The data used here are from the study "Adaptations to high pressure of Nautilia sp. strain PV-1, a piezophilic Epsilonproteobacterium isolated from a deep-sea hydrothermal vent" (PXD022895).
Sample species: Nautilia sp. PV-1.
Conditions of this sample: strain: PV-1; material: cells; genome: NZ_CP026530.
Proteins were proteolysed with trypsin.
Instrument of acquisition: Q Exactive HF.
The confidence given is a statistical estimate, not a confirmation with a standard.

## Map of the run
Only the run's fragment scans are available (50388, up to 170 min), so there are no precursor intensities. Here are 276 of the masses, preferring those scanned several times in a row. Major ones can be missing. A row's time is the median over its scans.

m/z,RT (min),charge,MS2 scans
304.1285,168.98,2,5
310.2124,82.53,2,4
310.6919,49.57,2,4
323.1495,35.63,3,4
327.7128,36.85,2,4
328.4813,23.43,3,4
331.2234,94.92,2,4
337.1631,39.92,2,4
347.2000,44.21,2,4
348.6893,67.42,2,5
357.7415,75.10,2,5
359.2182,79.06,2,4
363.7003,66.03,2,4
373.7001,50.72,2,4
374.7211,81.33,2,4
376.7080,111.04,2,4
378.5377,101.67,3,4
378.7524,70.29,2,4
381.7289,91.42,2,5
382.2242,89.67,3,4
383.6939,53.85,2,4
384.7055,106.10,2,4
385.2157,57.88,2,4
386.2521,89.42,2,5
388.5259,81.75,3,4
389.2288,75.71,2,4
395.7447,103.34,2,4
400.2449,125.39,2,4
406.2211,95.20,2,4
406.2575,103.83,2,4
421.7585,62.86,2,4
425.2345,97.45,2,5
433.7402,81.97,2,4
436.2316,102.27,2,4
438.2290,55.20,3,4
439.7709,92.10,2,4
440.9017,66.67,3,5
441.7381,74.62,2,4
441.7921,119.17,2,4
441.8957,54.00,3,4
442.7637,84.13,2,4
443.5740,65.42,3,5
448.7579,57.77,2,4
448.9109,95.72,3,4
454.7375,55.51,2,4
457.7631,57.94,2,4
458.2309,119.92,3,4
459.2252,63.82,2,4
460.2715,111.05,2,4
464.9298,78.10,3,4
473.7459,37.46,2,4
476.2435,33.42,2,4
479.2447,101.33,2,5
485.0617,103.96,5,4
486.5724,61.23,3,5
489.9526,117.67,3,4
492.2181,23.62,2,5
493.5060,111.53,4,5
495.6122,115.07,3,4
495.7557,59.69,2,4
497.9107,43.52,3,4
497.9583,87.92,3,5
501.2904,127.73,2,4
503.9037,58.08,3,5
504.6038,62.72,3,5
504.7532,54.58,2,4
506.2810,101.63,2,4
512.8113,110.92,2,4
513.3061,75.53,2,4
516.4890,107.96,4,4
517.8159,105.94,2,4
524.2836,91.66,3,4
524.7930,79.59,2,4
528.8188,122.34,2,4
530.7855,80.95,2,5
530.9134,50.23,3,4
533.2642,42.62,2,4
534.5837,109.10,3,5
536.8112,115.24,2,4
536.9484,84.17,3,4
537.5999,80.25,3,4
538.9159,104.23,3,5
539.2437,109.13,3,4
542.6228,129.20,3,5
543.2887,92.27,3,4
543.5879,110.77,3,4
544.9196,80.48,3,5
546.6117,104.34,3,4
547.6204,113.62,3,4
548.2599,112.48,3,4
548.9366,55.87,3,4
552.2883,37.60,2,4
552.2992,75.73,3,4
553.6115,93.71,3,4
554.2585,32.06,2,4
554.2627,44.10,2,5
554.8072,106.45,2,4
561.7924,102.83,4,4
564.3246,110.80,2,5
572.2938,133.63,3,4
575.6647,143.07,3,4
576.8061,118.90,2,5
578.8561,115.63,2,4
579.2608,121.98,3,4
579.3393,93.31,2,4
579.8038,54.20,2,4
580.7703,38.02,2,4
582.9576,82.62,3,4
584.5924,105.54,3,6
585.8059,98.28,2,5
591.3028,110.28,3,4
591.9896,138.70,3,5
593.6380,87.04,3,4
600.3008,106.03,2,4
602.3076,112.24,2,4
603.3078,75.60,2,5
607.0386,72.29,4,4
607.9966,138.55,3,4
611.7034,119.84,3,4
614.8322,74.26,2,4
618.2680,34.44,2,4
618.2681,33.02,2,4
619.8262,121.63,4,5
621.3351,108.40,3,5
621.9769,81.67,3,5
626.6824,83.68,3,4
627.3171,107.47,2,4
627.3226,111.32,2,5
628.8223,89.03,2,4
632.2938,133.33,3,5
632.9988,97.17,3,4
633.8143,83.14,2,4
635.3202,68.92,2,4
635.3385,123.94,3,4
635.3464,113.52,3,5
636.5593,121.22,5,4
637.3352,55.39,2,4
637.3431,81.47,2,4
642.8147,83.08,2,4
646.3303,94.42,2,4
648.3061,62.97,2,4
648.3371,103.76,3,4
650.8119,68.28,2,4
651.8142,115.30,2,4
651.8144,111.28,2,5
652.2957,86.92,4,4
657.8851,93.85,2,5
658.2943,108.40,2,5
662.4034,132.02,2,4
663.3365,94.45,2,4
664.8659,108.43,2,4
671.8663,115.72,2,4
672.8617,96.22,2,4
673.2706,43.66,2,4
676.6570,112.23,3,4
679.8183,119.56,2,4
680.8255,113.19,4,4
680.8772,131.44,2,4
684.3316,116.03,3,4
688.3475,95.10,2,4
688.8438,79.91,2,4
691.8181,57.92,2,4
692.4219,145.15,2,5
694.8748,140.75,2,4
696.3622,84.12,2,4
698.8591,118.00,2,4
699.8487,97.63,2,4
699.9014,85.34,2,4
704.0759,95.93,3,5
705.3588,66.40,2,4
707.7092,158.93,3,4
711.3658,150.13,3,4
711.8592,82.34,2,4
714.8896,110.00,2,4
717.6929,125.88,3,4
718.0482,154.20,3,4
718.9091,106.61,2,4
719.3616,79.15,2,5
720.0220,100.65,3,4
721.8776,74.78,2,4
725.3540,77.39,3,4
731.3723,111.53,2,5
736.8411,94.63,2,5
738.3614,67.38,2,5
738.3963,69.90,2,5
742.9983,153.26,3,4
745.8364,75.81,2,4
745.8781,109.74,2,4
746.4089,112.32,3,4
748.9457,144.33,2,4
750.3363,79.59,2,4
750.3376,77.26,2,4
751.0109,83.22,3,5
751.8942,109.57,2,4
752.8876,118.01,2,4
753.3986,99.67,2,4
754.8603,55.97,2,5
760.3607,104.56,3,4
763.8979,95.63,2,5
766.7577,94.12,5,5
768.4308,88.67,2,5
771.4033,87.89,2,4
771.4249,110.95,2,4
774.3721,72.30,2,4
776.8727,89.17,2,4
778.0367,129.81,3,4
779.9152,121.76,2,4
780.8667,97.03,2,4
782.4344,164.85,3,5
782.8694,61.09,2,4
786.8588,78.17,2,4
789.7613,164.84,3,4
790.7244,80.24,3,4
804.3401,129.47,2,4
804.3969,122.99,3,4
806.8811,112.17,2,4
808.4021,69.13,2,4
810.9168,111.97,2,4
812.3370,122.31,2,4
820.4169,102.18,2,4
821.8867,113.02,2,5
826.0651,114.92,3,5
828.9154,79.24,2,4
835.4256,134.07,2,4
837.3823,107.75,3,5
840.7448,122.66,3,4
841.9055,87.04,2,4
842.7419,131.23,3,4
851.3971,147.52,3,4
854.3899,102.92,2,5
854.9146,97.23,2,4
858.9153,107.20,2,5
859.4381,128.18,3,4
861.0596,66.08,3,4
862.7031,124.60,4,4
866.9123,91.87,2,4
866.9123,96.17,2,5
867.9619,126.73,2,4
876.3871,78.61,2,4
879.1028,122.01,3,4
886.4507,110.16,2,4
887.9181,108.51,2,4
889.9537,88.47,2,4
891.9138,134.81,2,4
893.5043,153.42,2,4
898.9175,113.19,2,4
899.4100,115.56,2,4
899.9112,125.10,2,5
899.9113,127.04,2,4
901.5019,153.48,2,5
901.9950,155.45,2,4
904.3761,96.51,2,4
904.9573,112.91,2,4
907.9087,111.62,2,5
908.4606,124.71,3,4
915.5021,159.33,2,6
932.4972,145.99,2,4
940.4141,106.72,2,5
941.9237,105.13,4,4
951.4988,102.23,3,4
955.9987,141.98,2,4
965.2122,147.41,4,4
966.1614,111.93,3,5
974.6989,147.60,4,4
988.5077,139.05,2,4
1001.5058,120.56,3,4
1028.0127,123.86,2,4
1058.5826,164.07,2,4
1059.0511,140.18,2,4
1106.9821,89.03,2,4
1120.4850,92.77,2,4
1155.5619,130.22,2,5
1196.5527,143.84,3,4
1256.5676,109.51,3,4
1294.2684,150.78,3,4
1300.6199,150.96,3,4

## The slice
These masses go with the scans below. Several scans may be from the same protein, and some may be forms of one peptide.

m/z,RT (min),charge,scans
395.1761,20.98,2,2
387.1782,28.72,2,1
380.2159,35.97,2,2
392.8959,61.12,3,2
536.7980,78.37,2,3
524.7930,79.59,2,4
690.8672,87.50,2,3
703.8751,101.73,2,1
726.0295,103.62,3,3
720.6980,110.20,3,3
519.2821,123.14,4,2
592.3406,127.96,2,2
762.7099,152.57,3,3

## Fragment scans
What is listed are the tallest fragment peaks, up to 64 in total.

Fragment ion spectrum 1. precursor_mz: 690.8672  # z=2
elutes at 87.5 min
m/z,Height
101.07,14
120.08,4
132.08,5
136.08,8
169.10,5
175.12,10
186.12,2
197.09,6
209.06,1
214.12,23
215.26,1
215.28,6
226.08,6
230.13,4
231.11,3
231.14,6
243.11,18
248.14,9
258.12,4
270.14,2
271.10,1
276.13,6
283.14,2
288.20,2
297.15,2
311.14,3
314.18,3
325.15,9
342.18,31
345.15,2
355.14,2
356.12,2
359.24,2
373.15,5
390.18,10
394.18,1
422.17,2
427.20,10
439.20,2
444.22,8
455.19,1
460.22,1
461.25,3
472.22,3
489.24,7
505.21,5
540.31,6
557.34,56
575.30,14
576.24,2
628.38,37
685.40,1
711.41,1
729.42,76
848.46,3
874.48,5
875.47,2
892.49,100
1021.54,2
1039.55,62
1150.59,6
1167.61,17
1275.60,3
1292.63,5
Proposed peptide: VNQFYTAPTAIR - very high, 99%
Protein: Acetyl-coenzyme A synthetase (acsA, B9L9V3, Nautilia profundicola)
Peaks accounted for:
m/z 101.07: immonium Q
m/z 120.08: immonium F
m/z 136.08: immonium Y
m/z 169.10: AP internal
m/z 175.12: y1
m/z 186.12: a2
m/z 197.09: b2-NH3
m/z 214.12: b2
m/z 243.11: NQ internal
m/z 248.14: QF-CO internal
m/z 270.14: TAP internal
m/z 276.13: QF internal
m/z 283.14: FY-CO internal
m/z 288.20: y2
m/z 311.14: FY internal
m/z 314.18: a3
m/z 325.15: b3-NH3
m/z 342.18: b3
m/z 359.24: y3
m/z 390.18: NQF internal
m/z 439.20: QFY internal
m/z 461.25: a4
m/z 472.22: b4-NH3
m/z 489.24: b4
m/z 540.31: y5-NH3
m/z 557.34: y5
m/z 575.30: y10-H2O++
m/z 628.38: y6
m/z 711.41: y7-H2O
m/z 729.42: y7
m/z 874.48: y8-H2O
m/z 875.47: y8-NH3
m/z 892.49: y8
m/z 1021.54: y9-H2O
m/z 1039.55: y9
m/z 1150.59: y10-NH3
m/z 1167.61: y10

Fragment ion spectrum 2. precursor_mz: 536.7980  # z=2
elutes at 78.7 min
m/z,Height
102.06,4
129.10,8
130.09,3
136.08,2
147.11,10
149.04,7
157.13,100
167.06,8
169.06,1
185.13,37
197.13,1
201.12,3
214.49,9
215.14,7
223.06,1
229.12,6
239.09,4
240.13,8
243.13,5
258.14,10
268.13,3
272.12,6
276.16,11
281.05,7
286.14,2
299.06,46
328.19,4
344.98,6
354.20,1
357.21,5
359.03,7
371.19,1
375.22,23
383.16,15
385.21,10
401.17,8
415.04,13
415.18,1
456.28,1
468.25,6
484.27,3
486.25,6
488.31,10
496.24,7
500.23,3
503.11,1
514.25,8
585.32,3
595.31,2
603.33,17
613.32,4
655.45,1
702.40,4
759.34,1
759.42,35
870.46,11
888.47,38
Proposed peptide: ALEGVDIVEK - very high, 99%
Protein: Acetyl-coenzyme A synthetase (acsA, B9L9V3, Nautilia profundicola)
Peaks accounted for:
m/z 102.06: immonium E
m/z 129.10: y1-H2O
m/z 130.09: y1-NH3
m/z 147.11: y1
m/z 157.13: a2
m/z 185.13: b2
m/z 201.12: DI-CO internal
m/z 215.14: LE-CO internal
m/z 229.12: DI internal
m/z 243.13: LE internal
m/z 258.14: y2-H2O
m/z 268.13: EGV-H2O internal
m/z 272.12: GVD internal
m/z 276.16: y2
m/z 286.14: EGV internal
m/z 328.19: VDI internal
m/z 357.21: y3-H2O
m/z 371.19: b4
m/z 375.22: y3
m/z 385.21: GVDI internal
m/z 401.17: EGVD internal
m/z 488.31: y4
m/z 585.32: y5-H2O
m/z 603.33: y5
m/z 702.40: y6
m/z 759.42: y7
m/z 870.46: y8-H2O
m/z 888.47: y8

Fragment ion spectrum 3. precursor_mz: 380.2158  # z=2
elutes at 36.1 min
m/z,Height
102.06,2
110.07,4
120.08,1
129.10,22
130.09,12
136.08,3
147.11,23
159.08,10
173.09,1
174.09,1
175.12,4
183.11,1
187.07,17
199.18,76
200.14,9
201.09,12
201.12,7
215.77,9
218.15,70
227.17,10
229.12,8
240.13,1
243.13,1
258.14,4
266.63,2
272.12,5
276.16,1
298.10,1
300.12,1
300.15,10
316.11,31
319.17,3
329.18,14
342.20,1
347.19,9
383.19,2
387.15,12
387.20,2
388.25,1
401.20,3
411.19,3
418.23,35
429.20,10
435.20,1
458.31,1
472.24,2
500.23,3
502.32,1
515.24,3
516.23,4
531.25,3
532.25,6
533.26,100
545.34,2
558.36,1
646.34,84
Proposed peptide: ILDAEAK - high, 95%
Protein: Acetyl-coenzyme A synthetase (acsA, B9L9V3, Nautilia profundicola)
Peaks accounted for:
m/z 102.06: immonium E
m/z 129.10: y1-H2O
m/z 130.09: y1-NH3
m/z 147.11: y1
m/z 159.08: DA-CO internal
m/z 173.09: AE-CO internal
m/z 187.07: DA internal
m/z 199.18: a2
m/z 200.14: y2-H2O
m/z 201.09: AE internal
m/z 201.12: y2-NH3
m/z 218.15: y2
m/z 227.17: b2
m/z 229.12: LD internal
m/z 272.12: AEA internal
m/z 298.10: DAE-H2O internal
m/z 300.15: LDA internal
m/z 316.11: DAE internal
m/z 329.18: y3-H2O
m/z 342.20: b3
m/z 347.19: y3
m/z 387.15: DAEA internal
m/z 401.20: y4-NH3
m/z 418.23: y4
m/z 429.20: LDAE internal
m/z 515.24: y5-H2O
m/z 516.23: y5-NH3
m/z 533.26: y5
m/z 646.34: y6

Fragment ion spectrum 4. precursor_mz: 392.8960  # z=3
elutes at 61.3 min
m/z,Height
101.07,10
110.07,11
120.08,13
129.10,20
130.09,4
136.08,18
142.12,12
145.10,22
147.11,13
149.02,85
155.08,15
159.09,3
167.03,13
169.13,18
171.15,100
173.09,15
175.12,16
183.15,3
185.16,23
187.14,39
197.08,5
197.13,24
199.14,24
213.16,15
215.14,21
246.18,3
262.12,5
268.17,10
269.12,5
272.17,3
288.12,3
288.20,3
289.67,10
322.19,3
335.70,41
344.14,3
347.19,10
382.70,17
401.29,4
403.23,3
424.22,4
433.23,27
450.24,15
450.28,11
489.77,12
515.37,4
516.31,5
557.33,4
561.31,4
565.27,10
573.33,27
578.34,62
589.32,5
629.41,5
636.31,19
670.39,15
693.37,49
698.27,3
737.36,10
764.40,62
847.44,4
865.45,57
Proposed peptide: VVITADGAFRK - very high, 99%
Protein: Acetyl-coenzyme A synthetase (acsA, B9L9V3, Nautilia profundicola)
Peaks accounted for:
m/z 120.08: immonium F
m/z 129.10: y1-H2O
m/z 130.09: y1-NH3
m/z 145.10: TA-CO internal
m/z 147.11: y1
m/z 155.08: TA-H2O internal
m/z 171.15: a2
m/z 173.09: TA internal
m/z 185.16: VI-CO internal
m/z 187.14: IT-CO internal
m/z 197.13: IT-H2O internal
m/z 199.14: b2
m/z 213.16: VI internal
m/z 215.14: IT internal
m/z 288.12: TAD internal
m/z 289.67: y5++
m/z 347.19: y6++
m/z 382.70: y7++
m/z 424.22: y8-H2O++
m/z 433.23: y8++
m/z 450.28: y3
m/z 489.77: y9++
m/z 561.31: y5-NH3
m/z 578.34: y5
m/z 693.37: y6
m/z 764.40: y7
m/z 847.44: y8-H2O
m/z 865.45: y8
Another precursor seems to contribute: LPGIVER (2+, m/z 392.24): y1 175.12, b3 268.17, y3 403.23, y4 516.31, y5 573.33, y6 670.39

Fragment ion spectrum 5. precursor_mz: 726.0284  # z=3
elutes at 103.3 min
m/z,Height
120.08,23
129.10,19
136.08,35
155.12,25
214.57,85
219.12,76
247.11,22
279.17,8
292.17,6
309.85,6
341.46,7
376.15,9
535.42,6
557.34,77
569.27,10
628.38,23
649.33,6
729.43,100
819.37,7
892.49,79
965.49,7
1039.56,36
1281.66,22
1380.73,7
Relative to scan 1, this peptide measures about 795.34 Da heavier. Recurring here: that scan's y5, y6, y7, y8 and y9.
Proposed peptide: M(ox)VEEYKVNQFYTAPTAIR - very high, 99%
Protein: Acetyl-coenzyme A synthetase (acsA, B9L9V3, Nautilia profundicola)
Peaks accounted for:
m/z 120.08: immonium F
m/z 136.08: immonium Y
m/z 219.12: a2
m/z 247.11: b2
m/z 279.17: y5++
m/z 292.17: YK internal
m/z 376.15: b3
m/z 557.34: y5
m/z 569.27: b9++
m/z 628.38: y6
m/z 729.43: y7
m/z 892.49: y8
m/z 965.49: y16++
m/z 1039.56: y9
m/z 1281.66: y11
m/z 1380.73: y12

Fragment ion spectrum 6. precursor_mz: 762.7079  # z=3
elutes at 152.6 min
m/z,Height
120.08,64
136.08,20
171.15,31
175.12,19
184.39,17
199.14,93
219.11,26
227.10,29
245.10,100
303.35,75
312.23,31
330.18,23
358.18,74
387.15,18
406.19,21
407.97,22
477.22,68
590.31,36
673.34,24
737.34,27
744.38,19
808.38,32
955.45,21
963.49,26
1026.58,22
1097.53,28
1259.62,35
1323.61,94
Proposed peptide: VVIYM(ox)PMIPEAAFAM(ox)LAC(cam)AR - low, 55% or VVIYMPM(ox)IPEAAFAM(ox)LAC(cam)AR - low, 45%
These differ only in where the modification sits.
Protein: Acetyl-coenzyme A synthetase (acsA, B9L9V3, Nautilia profundicola)
Peaks accounted for (top candidate):
m/z 120.08: immonium F
m/z 136.08: immonium Y
m/z 171.15: a2
m/z 175.12: y1
m/z 199.14: b2
m/z 219.11: AF internal
m/z 227.10: PE internal
m/z 245.10: M(ox)P internal
m/z 312.23: b3
m/z 406.19: y3
m/z 477.22: y4
m/z 590.31: y5
m/z 673.34: y6-CH4SO
m/z 737.34: y6
m/z 744.38: y7-CH4SO
m/z 808.38: y7
m/z 955.45: y8
m/z 1097.53: y10
m/z 1259.62: y12-CH4SO
m/z 1323.61: y12

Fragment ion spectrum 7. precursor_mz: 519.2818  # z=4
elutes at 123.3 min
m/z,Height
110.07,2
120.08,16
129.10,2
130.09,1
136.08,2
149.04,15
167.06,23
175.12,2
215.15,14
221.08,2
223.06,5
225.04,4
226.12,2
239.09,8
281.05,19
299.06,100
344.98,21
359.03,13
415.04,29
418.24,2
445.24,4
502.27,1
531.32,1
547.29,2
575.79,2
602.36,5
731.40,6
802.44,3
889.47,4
Proposed peptide: IGAIHSVVFGGFSAEALKDR - high, 90%
Protein: Acetyl-coenzyme A synthetase (acsA, B9L9V3, Nautilia profundicola)
Peaks accounted for:
m/z 110.07: immonium H
m/z 120.08: immonium F
m/z 175.12: y1
m/z 418.24: y3
m/z 445.24: y8++
m/z 531.32: y4
m/z 547.29: y10++
m/z 575.79: y11++
m/z 602.36: y5
m/z 731.40: y6
m/z 802.44: y7
m/z 889.47: y8

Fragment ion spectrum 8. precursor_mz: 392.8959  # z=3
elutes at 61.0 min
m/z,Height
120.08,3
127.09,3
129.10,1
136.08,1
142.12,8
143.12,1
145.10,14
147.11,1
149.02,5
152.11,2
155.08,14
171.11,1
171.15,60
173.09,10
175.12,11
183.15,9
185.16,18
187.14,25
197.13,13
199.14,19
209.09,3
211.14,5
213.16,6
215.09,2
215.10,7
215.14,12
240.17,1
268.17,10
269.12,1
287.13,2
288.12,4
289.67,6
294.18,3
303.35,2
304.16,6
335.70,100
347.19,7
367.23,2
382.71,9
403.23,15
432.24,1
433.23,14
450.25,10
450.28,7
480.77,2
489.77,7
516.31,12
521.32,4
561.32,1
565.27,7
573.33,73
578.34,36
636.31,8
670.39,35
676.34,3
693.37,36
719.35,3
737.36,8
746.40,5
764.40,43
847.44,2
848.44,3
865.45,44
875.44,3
Same precursor as scan 4 and at about the same time. The peaks in common include scan 4's y5++, y6, y6++, y7, y7++, y8, y8++ and y9++.
Proposed peptide: VVITADGAFRK - very high, 99%
Protein: Acetyl-coenzyme A synthetase (acsA, B9L9V3, Nautilia profundicola)
Peaks accounted for:
m/z 120.08: immonium F
m/z 129.10: y1-H2O
m/z 147.11: y1
m/z 171.15: a2
m/z 199.14: b2
m/z 288.12: TAD internal
m/z 289.67: y5++
m/z 347.19: y6++
m/z 382.71: y7++
m/z 432.24: GAFR internal
m/z 433.23: y8++
m/z 450.28: y3
m/z 480.77: y9-H2O++
m/z 489.77: y9++
m/z 521.32: y4
m/z 561.32: y5-NH3
m/z 578.34: y5
m/z 676.34: y6-NH3
m/z 693.37: y6
m/z 746.40: y7-H2O
m/z 764.40: y7
m/z 847.44: y8-H2O
m/z 865.45: y8
Another precursor seems to contribute: LPGIVER (2+, m/z 392.24): y1 175.12, b2 211.14, b3 268.17, y2 304.16, y3 403.23, y4 516.31, y5 573.33, y6 670.39

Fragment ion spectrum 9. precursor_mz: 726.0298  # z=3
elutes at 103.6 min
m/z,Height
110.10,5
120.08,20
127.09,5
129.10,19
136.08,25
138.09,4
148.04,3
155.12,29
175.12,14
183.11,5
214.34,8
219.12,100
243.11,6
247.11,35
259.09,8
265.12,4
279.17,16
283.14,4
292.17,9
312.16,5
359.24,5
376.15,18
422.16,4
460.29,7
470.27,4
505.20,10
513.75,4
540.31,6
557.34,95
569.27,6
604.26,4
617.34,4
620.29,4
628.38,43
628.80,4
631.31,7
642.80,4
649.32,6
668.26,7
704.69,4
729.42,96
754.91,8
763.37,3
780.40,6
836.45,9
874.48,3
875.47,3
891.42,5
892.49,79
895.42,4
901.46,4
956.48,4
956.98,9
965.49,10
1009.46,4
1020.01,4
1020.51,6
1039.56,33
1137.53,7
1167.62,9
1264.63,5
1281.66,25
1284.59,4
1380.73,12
Same precursor as scan 5 and at about the same time. Recurring here: scan 5's y5++, y6, y7, y8, y9, y11, y12 and y16++.
Proposed peptide: M(ox)VEEYKVNQFYTAPTAIR - very high, 99%
Protein: Acetyl-coenzyme A synthetase (acsA, B9L9V3, Nautilia profundicola)
Peaks accounted for:
m/z 120.08: immonium F
m/z 136.08: immonium Y
m/z 175.12: y1
m/z 183.11: b2-CH4SO
m/z 219.12: a2
m/z 243.11: NQ internal
m/z 247.11: b2
m/z 259.09: EE internal
m/z 265.12: YT internal
m/z 279.17: y5++
m/z 292.17: YK internal
m/z 312.16: b3-CH4SO
m/z 359.24: y3
m/z 376.15: b3
m/z 422.16: EEY internal
m/z 460.29: y4
m/z 470.27: KVNQ internal
m/z 505.20: b4
m/z 540.31: y5-NH3
m/z 557.34: y5
m/z 569.27: b9++
m/z 604.26: b5-CH4SO
m/z 628.38: y6
m/z 642.80: b10++
m/z 668.26: b5
m/z 704.69: prec-CH4SO+++
m/z 729.42: y7
m/z 754.91: y13++
m/z 836.45: y14++
m/z 874.48: y8-H2O
m/z 892.49: y8
m/z 895.42: b7
m/z 956.48: y16-H2O++
m/z 956.98: y16-NH3++
m/z 965.49: y16++
m/z 1009.46: b8
m/z 1039.56: y9
m/z 1137.53: b9
m/z 1167.62: y10
m/z 1264.63: y11-NH3
m/z 1281.66: y11
m/z 1284.59: b10
m/z 1380.73: y12

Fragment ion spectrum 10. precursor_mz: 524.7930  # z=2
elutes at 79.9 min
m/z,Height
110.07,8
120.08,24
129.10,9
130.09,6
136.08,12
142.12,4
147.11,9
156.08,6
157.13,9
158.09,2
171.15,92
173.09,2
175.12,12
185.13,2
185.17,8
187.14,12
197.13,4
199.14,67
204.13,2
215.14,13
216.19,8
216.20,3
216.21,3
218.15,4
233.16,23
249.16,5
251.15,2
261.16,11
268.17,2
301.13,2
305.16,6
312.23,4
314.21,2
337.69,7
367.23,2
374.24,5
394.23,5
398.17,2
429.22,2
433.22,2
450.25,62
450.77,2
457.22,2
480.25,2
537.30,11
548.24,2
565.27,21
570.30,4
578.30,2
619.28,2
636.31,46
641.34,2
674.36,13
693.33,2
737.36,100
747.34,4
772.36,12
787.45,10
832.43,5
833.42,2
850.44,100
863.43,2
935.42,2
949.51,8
Against scan 8, the neutral mass is about 128.09 Da lighter. Shared peaks include that scan's b2. Moved by the same mass: scan 8's y5 to 450.25 (y4 here), y6 to 565.27 (y5 here), y7 to 636.31 (y6 here), y8 to 737.36 (y7 here).
Proposed peptide: VVITADGAFR - very high, 99%
Protein: Acetyl-coenzyme A synthetase (acsA, B9L9V3, Nautilia profundicola)
Peaks accounted for:
m/z 120.08: immonium F
m/z 158.09: y1-NH3
m/z 171.15: a2
m/z 173.09: TA internal
m/z 175.12: y1
m/z 187.14: IT-CO internal
m/z 197.13: IT-H2O internal
m/z 199.14: b2
m/z 215.14: IT internal
m/z 305.16: y2-NH3
m/z 312.23: b3
m/z 314.21: VIT internal
m/z 433.22: y4-NH3
m/z 450.25: y4
m/z 548.24: y5-NH3
m/z 565.27: y5
m/z 619.28: y6-NH3
m/z 636.31: y6
m/z 737.36: y7
m/z 832.43: y8-H2O
m/z 833.42: y8-NH3
m/z 850.44: y8
m/z 949.51: y9

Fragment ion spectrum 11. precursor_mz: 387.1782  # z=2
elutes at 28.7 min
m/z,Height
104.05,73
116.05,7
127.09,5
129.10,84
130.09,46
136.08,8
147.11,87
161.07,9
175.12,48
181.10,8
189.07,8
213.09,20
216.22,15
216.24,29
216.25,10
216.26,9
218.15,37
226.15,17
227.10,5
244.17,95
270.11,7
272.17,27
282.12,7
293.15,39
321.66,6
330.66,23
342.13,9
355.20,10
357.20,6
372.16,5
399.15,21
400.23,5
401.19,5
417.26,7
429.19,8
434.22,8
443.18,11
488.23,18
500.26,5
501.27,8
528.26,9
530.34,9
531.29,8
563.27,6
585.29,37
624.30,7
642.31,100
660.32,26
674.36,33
Proposed peptide: MGPDEPK - high, 95%
Protein: Acetyl-coenzyme A synthetase (acsA, B9L9V3, Nautilia profundicola)
Peaks accounted for:
m/z 104.05: immonium M
m/z 129.10: y1-H2O
m/z 130.09: y1-NH3
m/z 147.11: y1
m/z 161.07: a2
m/z 189.07: b2
m/z 213.09: PD internal
m/z 226.15: y2-H2O
m/z 227.10: EP internal
m/z 244.17: y2
m/z 270.11: GPD internal
m/z 293.15: y5++
m/z 321.66: y6++
m/z 342.13: PDE internal
m/z 355.20: y3-H2O
m/z 399.15: GPDE internal
m/z 488.23: y4
m/z 585.29: y5
m/z 624.30: y6-H2O
m/z 642.31: y6

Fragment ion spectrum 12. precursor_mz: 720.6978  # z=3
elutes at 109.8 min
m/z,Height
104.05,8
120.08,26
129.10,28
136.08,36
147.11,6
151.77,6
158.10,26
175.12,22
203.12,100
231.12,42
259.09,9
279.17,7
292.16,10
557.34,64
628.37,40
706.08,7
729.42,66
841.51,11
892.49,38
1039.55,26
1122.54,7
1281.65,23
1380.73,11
Compared with scan 5, this peptide measures about 15.99 Da lighter. Shared peaks include that scan's y5, y5++, y6, y7, y8, y9, y11 and y12. Shifted by that mass: scan 5's b2 to 231.12.
Proposed peptide: MVEEYKVNQFYTAPTAIR - very high, 99%
Protein: Acetyl-coenzyme A synthetase (acsA, B9L9V3, Nautilia profundicola)
Peaks accounted for:
m/z 104.05: immonium M
m/z 120.08: immonium F
m/z 136.08: immonium Y
m/z 175.12: y1
m/z 203.12: a2
m/z 231.12: b2
m/z 259.09: EE internal
m/z 279.17: y5++
m/z 292.16: YK internal
m/z 557.34: y5
m/z 628.37: y6
m/z 729.42: y7
m/z 892.49: y8
m/z 1039.55: y9
m/z 1281.65: y11
m/z 1380.73: y12

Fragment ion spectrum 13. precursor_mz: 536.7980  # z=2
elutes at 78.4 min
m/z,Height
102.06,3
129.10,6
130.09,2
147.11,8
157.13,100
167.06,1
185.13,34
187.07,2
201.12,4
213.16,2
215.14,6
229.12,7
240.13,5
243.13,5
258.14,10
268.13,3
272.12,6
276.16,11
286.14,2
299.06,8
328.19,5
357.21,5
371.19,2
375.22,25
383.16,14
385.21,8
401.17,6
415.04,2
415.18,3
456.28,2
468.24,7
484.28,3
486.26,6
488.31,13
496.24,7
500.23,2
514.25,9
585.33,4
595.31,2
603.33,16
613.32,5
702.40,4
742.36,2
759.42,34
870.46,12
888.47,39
The same precursor as scan 2 and at about the same time. The peaks in common include that scan's y1, y2, y3, y4, y5, y6, y7 and y8.
Proposed peptide: ALEGVDIVEK - very high, 99%
Protein: Acetyl-coenzyme A synthetase (acsA, B9L9V3, Nautilia profundicola)
Peaks accounted for:
m/z 102.06: immonium E
m/z 129.10: y1-H2O
m/z 130.09: y1-NH3
m/z 147.11: y1
m/z 157.13: a2
m/z 185.13: b2
m/z 187.07: EG internal
m/z 201.12: DI-CO internal
m/z 213.16: IV internal
m/z 215.14: LE-CO internal
m/z 229.12: DI internal
m/z 243.13: LE internal
m/z 258.14: y2-H2O
m/z 268.13: EGV-H2O internal
m/z 272.12: GVD internal
m/z 276.16: y2
m/z 286.14: EGV internal
m/z 328.19: VDI internal
m/z 357.21: y3-H2O
m/z 371.19: b4
m/z 375.22: y3
m/z 385.21: GVDI internal
m/z 401.17: EGVD internal
m/z 488.31: y4
m/z 585.33: y5-H2O
m/z 603.33: y5
m/z 702.40: y6
m/z 759.42: y7
m/z 870.46: y8-H2O
m/z 888.47: y8

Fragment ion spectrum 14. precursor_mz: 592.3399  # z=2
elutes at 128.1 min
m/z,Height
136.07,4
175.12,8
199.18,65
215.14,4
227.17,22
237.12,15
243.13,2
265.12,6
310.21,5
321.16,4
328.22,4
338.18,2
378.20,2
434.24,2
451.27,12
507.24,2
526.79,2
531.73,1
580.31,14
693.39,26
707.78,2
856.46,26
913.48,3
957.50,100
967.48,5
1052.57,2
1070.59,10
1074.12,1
Proposed peptide: IITYLELYR - very high, 99%
Protein: Acetyl-coenzyme A synthetase (acsA, B9L9V3, Nautilia profundicola)
Peaks accounted for:
m/z 136.07: immonium Y
m/z 175.12: y1
m/z 199.18: a2
m/z 215.14: IT internal
m/z 227.17: b2
m/z 237.12: TY-CO internal
m/z 243.13: LE internal
m/z 265.12: TY internal
m/z 310.21: b3-H2O
m/z 321.16: y2-NH3
m/z 328.22: b3
m/z 338.18: y2
m/z 378.20: ITY internal
m/z 434.24: y3-NH3
m/z 451.27: y3
m/z 507.24: TYLE internal
m/z 526.79: y8-H2O++
m/z 580.31: y4
m/z 693.39: y5
m/z 856.46: y6
m/z 957.50: y7
m/z 1052.57: y8-H2O
m/z 1070.59: y8

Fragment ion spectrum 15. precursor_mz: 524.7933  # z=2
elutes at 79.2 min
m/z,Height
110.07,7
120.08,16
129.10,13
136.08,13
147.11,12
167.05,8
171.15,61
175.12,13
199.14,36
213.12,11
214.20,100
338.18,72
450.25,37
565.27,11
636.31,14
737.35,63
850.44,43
The same precursor as scan 10. Shared peaks include that scan's b2, y1, y4, y5, y6, y7 and y8.
Proposed peptide: VVITADGAFR - very high, 99%
Protein: Acetyl-coenzyme A synthetase (acsA, B9L9V3, Nautilia profundicola)
Peaks accounted for:
m/z 120.08: immonium F
m/z 171.15: a2
m/z 175.12: y1
m/z 199.14: b2
m/z 450.25: y4
m/z 565.27: y5
m/z 636.31: y6
m/z 737.35: y7
m/z 850.44: y8

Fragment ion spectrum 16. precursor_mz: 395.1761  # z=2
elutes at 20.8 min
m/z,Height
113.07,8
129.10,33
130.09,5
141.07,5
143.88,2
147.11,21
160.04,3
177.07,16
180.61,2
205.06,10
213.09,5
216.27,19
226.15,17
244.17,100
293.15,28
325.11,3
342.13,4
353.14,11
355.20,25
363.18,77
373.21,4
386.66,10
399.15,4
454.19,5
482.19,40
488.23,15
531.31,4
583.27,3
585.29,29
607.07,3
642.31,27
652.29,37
Against scan 11, this peptide measures about 16.00 Da heavier. Recurring here: scan 11's y1, y2, y4, y5, y5++ and y6. Moved by the same mass: scan 11's b2 to 205.06.
Proposed peptide: M(ox)GPDEPK - very high, 99%
Protein: Acetyl-coenzyme A synthetase (acsA, B9L9V3, Nautilia profundicola)
Peaks accounted for:
m/z 129.10: y1-H2O
m/z 130.09: y1-NH3
m/z 141.07: b2-CH4SO
m/z 147.11: y1
m/z 177.07: a2
m/z 205.06: b2
m/z 213.09: PD internal
m/z 226.15: y2-H2O
m/z 244.17: y2
m/z 293.15: y5++
m/z 342.13: PDE internal
m/z 353.14: b4-CH4SO
m/z 355.20: y3-H2O
m/z 363.18: prec-CH4SO++
m/z 373.21: y3
m/z 386.66: prec-NH3++
m/z 399.15: GPDE internal
m/z 482.19: b5-CH4SO
m/z 488.23: y4
m/z 585.29: y5
m/z 642.31: y6

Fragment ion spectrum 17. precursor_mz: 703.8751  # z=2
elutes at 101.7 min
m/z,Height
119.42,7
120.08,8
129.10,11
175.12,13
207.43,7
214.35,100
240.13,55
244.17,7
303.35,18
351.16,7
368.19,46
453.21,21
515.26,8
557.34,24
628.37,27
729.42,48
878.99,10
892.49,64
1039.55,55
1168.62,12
Relative to scan 1, the neutral mass is about 26.02 Da heavier. Recurring here: scan 1's y1, y5, y6, y7, y8 and y9. Shifted by that mass: scan 1's b2 to 240.13, b3 to 368.19, b4 to 515.26.
Proposed peptide: (+26)-VNQFYTAPTAIR - high, 85% or anything else - very low, 15%
Protein: Acetyl-coenzyme A synthetase (acsA, B9L9V3, Nautilia profundicola)
Peaks accounted for:
m/z 120.08: immonium F
m/z 175.12: y1
m/z 240.13: b2
m/z 351.16: b3-NH3
m/z 368.19: b3
m/z 515.26: b4
m/z 557.34: y5
m/z 628.37: y6
m/z 729.42: y7
m/z 892.49: y8
m/z 1039.55: y9

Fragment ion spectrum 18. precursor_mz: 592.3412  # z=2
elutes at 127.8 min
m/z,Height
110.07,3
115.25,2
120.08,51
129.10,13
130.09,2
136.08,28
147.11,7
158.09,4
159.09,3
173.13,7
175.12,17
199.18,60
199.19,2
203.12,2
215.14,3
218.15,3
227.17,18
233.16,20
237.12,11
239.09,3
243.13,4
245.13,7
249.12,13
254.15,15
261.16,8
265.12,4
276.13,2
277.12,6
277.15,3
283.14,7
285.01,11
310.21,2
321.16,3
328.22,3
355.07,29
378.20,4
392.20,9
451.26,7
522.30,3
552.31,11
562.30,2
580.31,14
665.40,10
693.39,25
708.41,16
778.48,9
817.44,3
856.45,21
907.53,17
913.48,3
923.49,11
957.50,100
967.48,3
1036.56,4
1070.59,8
Same precursor as scan 14 and at about the same time. Shared peaks include that scan's b3, y1, y3, y4, y5, y6, y7 and y8.
Proposed peptide: IITYLELYR - very high, 99%
Protein: Acetyl-coenzyme A synthetase (acsA, B9L9V3, Nautilia profundicola)
Peaks accounted for:
m/z 136.08: immonium Y
m/z 158.09: y1-NH3
m/z 175.12: y1
m/z 199.18: a2
m/z 215.14: IT internal
m/z 227.17: b2
m/z 237.12: TY-CO internal
m/z 243.13: LE internal
m/z 265.12: TY internal
m/z 277.15: YL internal
m/z 310.21: b3-H2O
m/z 321.16: y2-NH3
m/z 328.22: b3
m/z 378.20: ITY internal
m/z 451.26: y3
m/z 562.30: y4-H2O
m/z 580.31: y4
m/z 693.39: y5
m/z 856.45: y6
m/z 957.50: y7
m/z 1070.59: y8
Another precursor seems to contribute: FEELLYLTR (2+, m/z 592.32): b2 277.12, y4 552.31, y5 665.40, y6 778.48, y7 907.53, y8 1036.56

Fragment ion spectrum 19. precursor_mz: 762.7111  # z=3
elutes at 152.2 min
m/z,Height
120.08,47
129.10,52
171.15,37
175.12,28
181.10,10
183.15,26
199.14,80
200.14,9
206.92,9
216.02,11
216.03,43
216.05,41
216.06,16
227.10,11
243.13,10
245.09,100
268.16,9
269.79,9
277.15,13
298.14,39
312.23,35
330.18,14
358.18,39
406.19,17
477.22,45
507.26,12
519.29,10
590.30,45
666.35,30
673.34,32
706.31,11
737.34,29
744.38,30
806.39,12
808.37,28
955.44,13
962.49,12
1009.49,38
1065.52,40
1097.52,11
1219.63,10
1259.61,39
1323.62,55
Proposed peptide: VVIYMPM(ox)IPEAAFAM(ox)LAC(cam)AR - low, 50% or VVIYM(ox)PMIPEAAFAM(ox)LAC(cam)AR - low, 45%
These differ only in where the modification sits.
Protein: Acetyl-coenzyme A synthetase (acsA, B9L9V3, Nautilia profundicola)
Peaks accounted for (top candidate):
m/z 120.08: immonium F
m/z 171.15: a2
m/z 175.12: y1
m/z 199.14: b2
m/z 298.14: PEA internal
m/z 312.23: b3
m/z 358.18: PM(ox)I internal
m/z 406.19: y3
m/z 477.22: y4
m/z 507.26: VIYM internal
m/z 590.30: y5
m/z 673.34: y6-CH4SO
m/z 737.34: y6
m/z 744.38: y7-CH4SO
m/z 808.37: y7
m/z 955.44: y8
m/z 962.49: y9-CH4SO
m/z 1097.52: y10
m/z 1259.61: y12-CH4SO
m/z 1323.62: y12

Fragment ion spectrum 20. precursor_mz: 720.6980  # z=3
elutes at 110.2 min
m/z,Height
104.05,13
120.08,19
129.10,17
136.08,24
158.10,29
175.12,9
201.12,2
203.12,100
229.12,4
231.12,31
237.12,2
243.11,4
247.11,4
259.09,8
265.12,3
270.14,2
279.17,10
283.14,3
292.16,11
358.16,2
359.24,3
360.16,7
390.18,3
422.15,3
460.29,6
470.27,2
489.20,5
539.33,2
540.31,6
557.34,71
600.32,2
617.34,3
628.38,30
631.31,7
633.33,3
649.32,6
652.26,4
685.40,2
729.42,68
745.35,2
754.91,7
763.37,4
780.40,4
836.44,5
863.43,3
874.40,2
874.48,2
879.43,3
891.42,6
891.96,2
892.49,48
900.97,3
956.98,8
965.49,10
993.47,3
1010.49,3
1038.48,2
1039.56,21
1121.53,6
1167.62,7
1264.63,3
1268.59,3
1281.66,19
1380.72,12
Same precursor as scan 12 and at about the same time. Recurring here: scan 12's y5, y5++, y6, y7, y8, y9, y11 and y12.
Proposed peptide: MVEEYKVNQFYTAPTAIR - very high, 99%
Protein: Acetyl-coenzyme A synthetase (acsA, B9L9V3, Nautilia profundicola)
Peaks accounted for:
m/z 104.05: immonium M
m/z 120.08: immonium F
m/z 136.08: immonium Y
m/z 175.12: y1
m/z 201.12: VE-CO internal
m/z 203.12: a2
m/z 229.12: VE internal
m/z 231.12: b2
m/z 237.12: YT-CO internal
m/z 243.11: NQ internal
m/z 247.11: YT-H2O internal
m/z 259.09: EE internal
m/z 265.12: YT internal
m/z 270.14: TAP internal
m/z 279.17: y5++
m/z 292.16: YK internal
m/z 358.16: VEE internal
m/z 359.24: y3
m/z 360.16: b3
m/z 390.18: NQF internal
m/z 422.15: EEY internal
m/z 460.29: y4
m/z 470.27: KVNQ internal
m/z 489.20: b4
m/z 539.33: y5-H2O
m/z 540.31: y5-NH3
m/z 557.34: y5
m/z 628.38: y6
m/z 652.26: b5
m/z 729.42: y7
m/z 754.91: y13++
m/z 836.44: y14++
m/z 874.48: y8-H2O
m/z 879.43: b7
m/z 891.96: y15-H2O++
m/z 892.49: y8
m/z 900.97: y15++
m/z 956.98: y16-NH3++
m/z 965.49: y16++
m/z 993.47: b8
m/z 1039.56: y9
m/z 1121.53: b9
m/z 1167.62: y10
m/z 1264.63: y11-NH3
m/z 1268.59: b10
m/z 1281.66: y11
m/z 1380.72: y12

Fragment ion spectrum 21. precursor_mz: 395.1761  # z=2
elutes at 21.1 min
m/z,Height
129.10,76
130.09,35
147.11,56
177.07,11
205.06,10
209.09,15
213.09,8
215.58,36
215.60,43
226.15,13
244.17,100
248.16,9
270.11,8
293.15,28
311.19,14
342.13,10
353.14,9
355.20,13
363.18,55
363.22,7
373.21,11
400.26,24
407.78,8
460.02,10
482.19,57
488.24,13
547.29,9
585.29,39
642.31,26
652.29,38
The same precursor as scan 16 and at about the same time. The peaks in common include scan 16's b2, y1, y2, y3, y4, y5, y5++ and y6.
Proposed peptide: M(ox)GPDEPK - very high, 99%
Protein: Acetyl-coenzyme A synthetase (acsA, B9L9V3, Nautilia profundicola)
Peaks accounted for:
m/z 129.10: y1-H2O
m/z 130.09: y1-NH3
m/z 147.11: y1
m/z 177.07: a2
m/z 205.06: b2
m/z 213.09: PD internal
m/z 226.15: y2-H2O
m/z 244.17: y2
m/z 270.11: GPD internal
m/z 293.15: y5++
m/z 342.13: PDE internal
m/z 353.14: b4-CH4SO
m/z 355.20: y3-H2O
m/z 363.18: prec-CH4SO++
m/z 373.21: y3
m/z 482.19: b5-CH4SO
m/z 488.24: y4
m/z 585.29: y5
m/z 642.31: y6

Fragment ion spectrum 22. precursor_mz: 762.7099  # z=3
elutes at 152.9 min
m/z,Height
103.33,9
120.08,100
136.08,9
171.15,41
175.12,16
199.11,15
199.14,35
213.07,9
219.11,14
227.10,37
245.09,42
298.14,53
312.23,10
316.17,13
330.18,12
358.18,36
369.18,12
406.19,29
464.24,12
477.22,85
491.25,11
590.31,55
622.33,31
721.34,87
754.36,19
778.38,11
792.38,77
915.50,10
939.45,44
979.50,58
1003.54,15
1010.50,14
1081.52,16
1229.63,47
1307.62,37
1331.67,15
Proposed peptide: VVIYM(ox)PM(ox)IPEAAFAMLAC(cam)AR - very high, 99%
Protein: Acetyl-coenzyme A synthetase (acsA, B9L9V3, Nautilia profundicola)
Peaks accounted for:
m/z 120.08: immonium F
m/z 136.08: immonium Y
m/z 171.15: a2
m/z 175.12: y1
m/z 199.11: PE-CO internal
m/z 199.14: b2
m/z 219.11: AF internal
m/z 227.10: PE internal
m/z 245.09: M(ox)P internal
m/z 298.14: PEA internal
m/z 312.23: b3
m/z 316.17: AML internal
m/z 358.18: PM(ox)I internal
m/z 369.18: PEAA internal
m/z 406.19: y3
m/z 477.22: y4
m/z 590.31: y5
m/z 622.33: b5
m/z 721.34: y6
m/z 792.38: y7
m/z 915.50: b8-CH4SO
m/z 939.45: y8
m/z 979.50: b8
m/z 1010.50: y9
m/z 1081.52: y10
m/z 1307.62: y12

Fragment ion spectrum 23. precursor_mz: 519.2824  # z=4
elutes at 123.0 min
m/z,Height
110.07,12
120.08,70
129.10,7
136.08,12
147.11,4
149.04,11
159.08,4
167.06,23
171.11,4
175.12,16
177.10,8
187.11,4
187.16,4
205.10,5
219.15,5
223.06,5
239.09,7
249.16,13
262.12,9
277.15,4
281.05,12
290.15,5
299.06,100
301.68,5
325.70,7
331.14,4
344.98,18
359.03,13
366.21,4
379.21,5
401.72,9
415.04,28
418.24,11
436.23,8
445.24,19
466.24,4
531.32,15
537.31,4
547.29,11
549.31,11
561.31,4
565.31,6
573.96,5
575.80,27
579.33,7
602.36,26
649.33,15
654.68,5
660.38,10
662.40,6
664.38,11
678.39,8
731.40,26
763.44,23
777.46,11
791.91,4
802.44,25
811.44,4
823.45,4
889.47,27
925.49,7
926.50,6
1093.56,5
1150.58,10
Same precursor as scan 7 and at about the same time. Shared peaks include that scan's y3, y4, y5, y6, y7, y8, y8++ and y11++.
Proposed peptide: IGAIHSVVFGGFSAEALKDR - very high, 99%
Protein: Acetyl-coenzyme A synthetase (acsA, B9L9V3, Nautilia profundicola)
Peaks accounted for:
m/z 110.07: immonium H
m/z 120.08: immonium F
m/z 159.08: SA internal
m/z 171.11: b2
m/z 175.12: y1
m/z 177.10: FG-CO internal
m/z 187.11: SV internal
m/z 205.10: FG internal
m/z 262.12: FGG internal
m/z 290.15: y2
m/z 301.68: y5++
m/z 366.21: y6++
m/z 379.21: GAIH internal
m/z 401.72: y7++
m/z 418.24: y3
m/z 436.23: y8-H2O++
m/z 445.24: y8++
m/z 466.24: y13+++
m/z 531.32: y4
m/z 561.31: b6-H2O
m/z 573.96: y16+++
m/z 575.80: y11++
m/z 579.33: b6
m/z 602.36: y5
m/z 649.33: y12++
m/z 660.38: b7-H2O
m/z 678.39: b7
m/z 731.40: y6
m/z 777.46: b8
m/z 791.91: y15++
m/z 802.44: y7
m/z 889.47: y8
m/z 1093.56: y10
m/z 1150.58: y11

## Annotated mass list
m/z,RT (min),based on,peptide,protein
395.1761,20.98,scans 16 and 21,M(ox)GPDEPK,acsA
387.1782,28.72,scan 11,MGPDEPK,acsA
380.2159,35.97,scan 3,ILDAEAK,acsA
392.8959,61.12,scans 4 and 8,VVITADGAFRK,acsA
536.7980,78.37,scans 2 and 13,ALEGVDIVEK,acsA
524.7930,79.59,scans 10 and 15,VVITADGAFR,acsA
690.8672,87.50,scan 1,VNQFYTAPTAIR,acsA
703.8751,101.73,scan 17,(+26)-VNQFYTAPTAIR,acsA
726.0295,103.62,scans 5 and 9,M(ox)VEEYKVNQFYTAPTAIR,acsA
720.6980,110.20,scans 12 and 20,MVEEYKVNQFYTAPTAIR,acsA
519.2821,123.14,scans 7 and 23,IGAIHSVVFGGFSAEALKDR,acsA
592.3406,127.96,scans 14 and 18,IITYLELYR,acsA
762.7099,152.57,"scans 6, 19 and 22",VVIYM(ox)PM(ox)IPEAAFAMLAC(cam)AR,acsA

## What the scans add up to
- Scans 1, 2, 3, 4, 5, 6, 7, 8, 9, 10, 11, 12, 13, 14, 15, 16, 17, 18, 19, 20, 21, 22 and 23: 10 peptides of Acetyl-coenzyme A synthetase (acsA, B9L9V3, Nautilia profundicola). These scans cover residues 104-112, 132-189, 202-211, 340-357 and 362-368 of its 651 residues.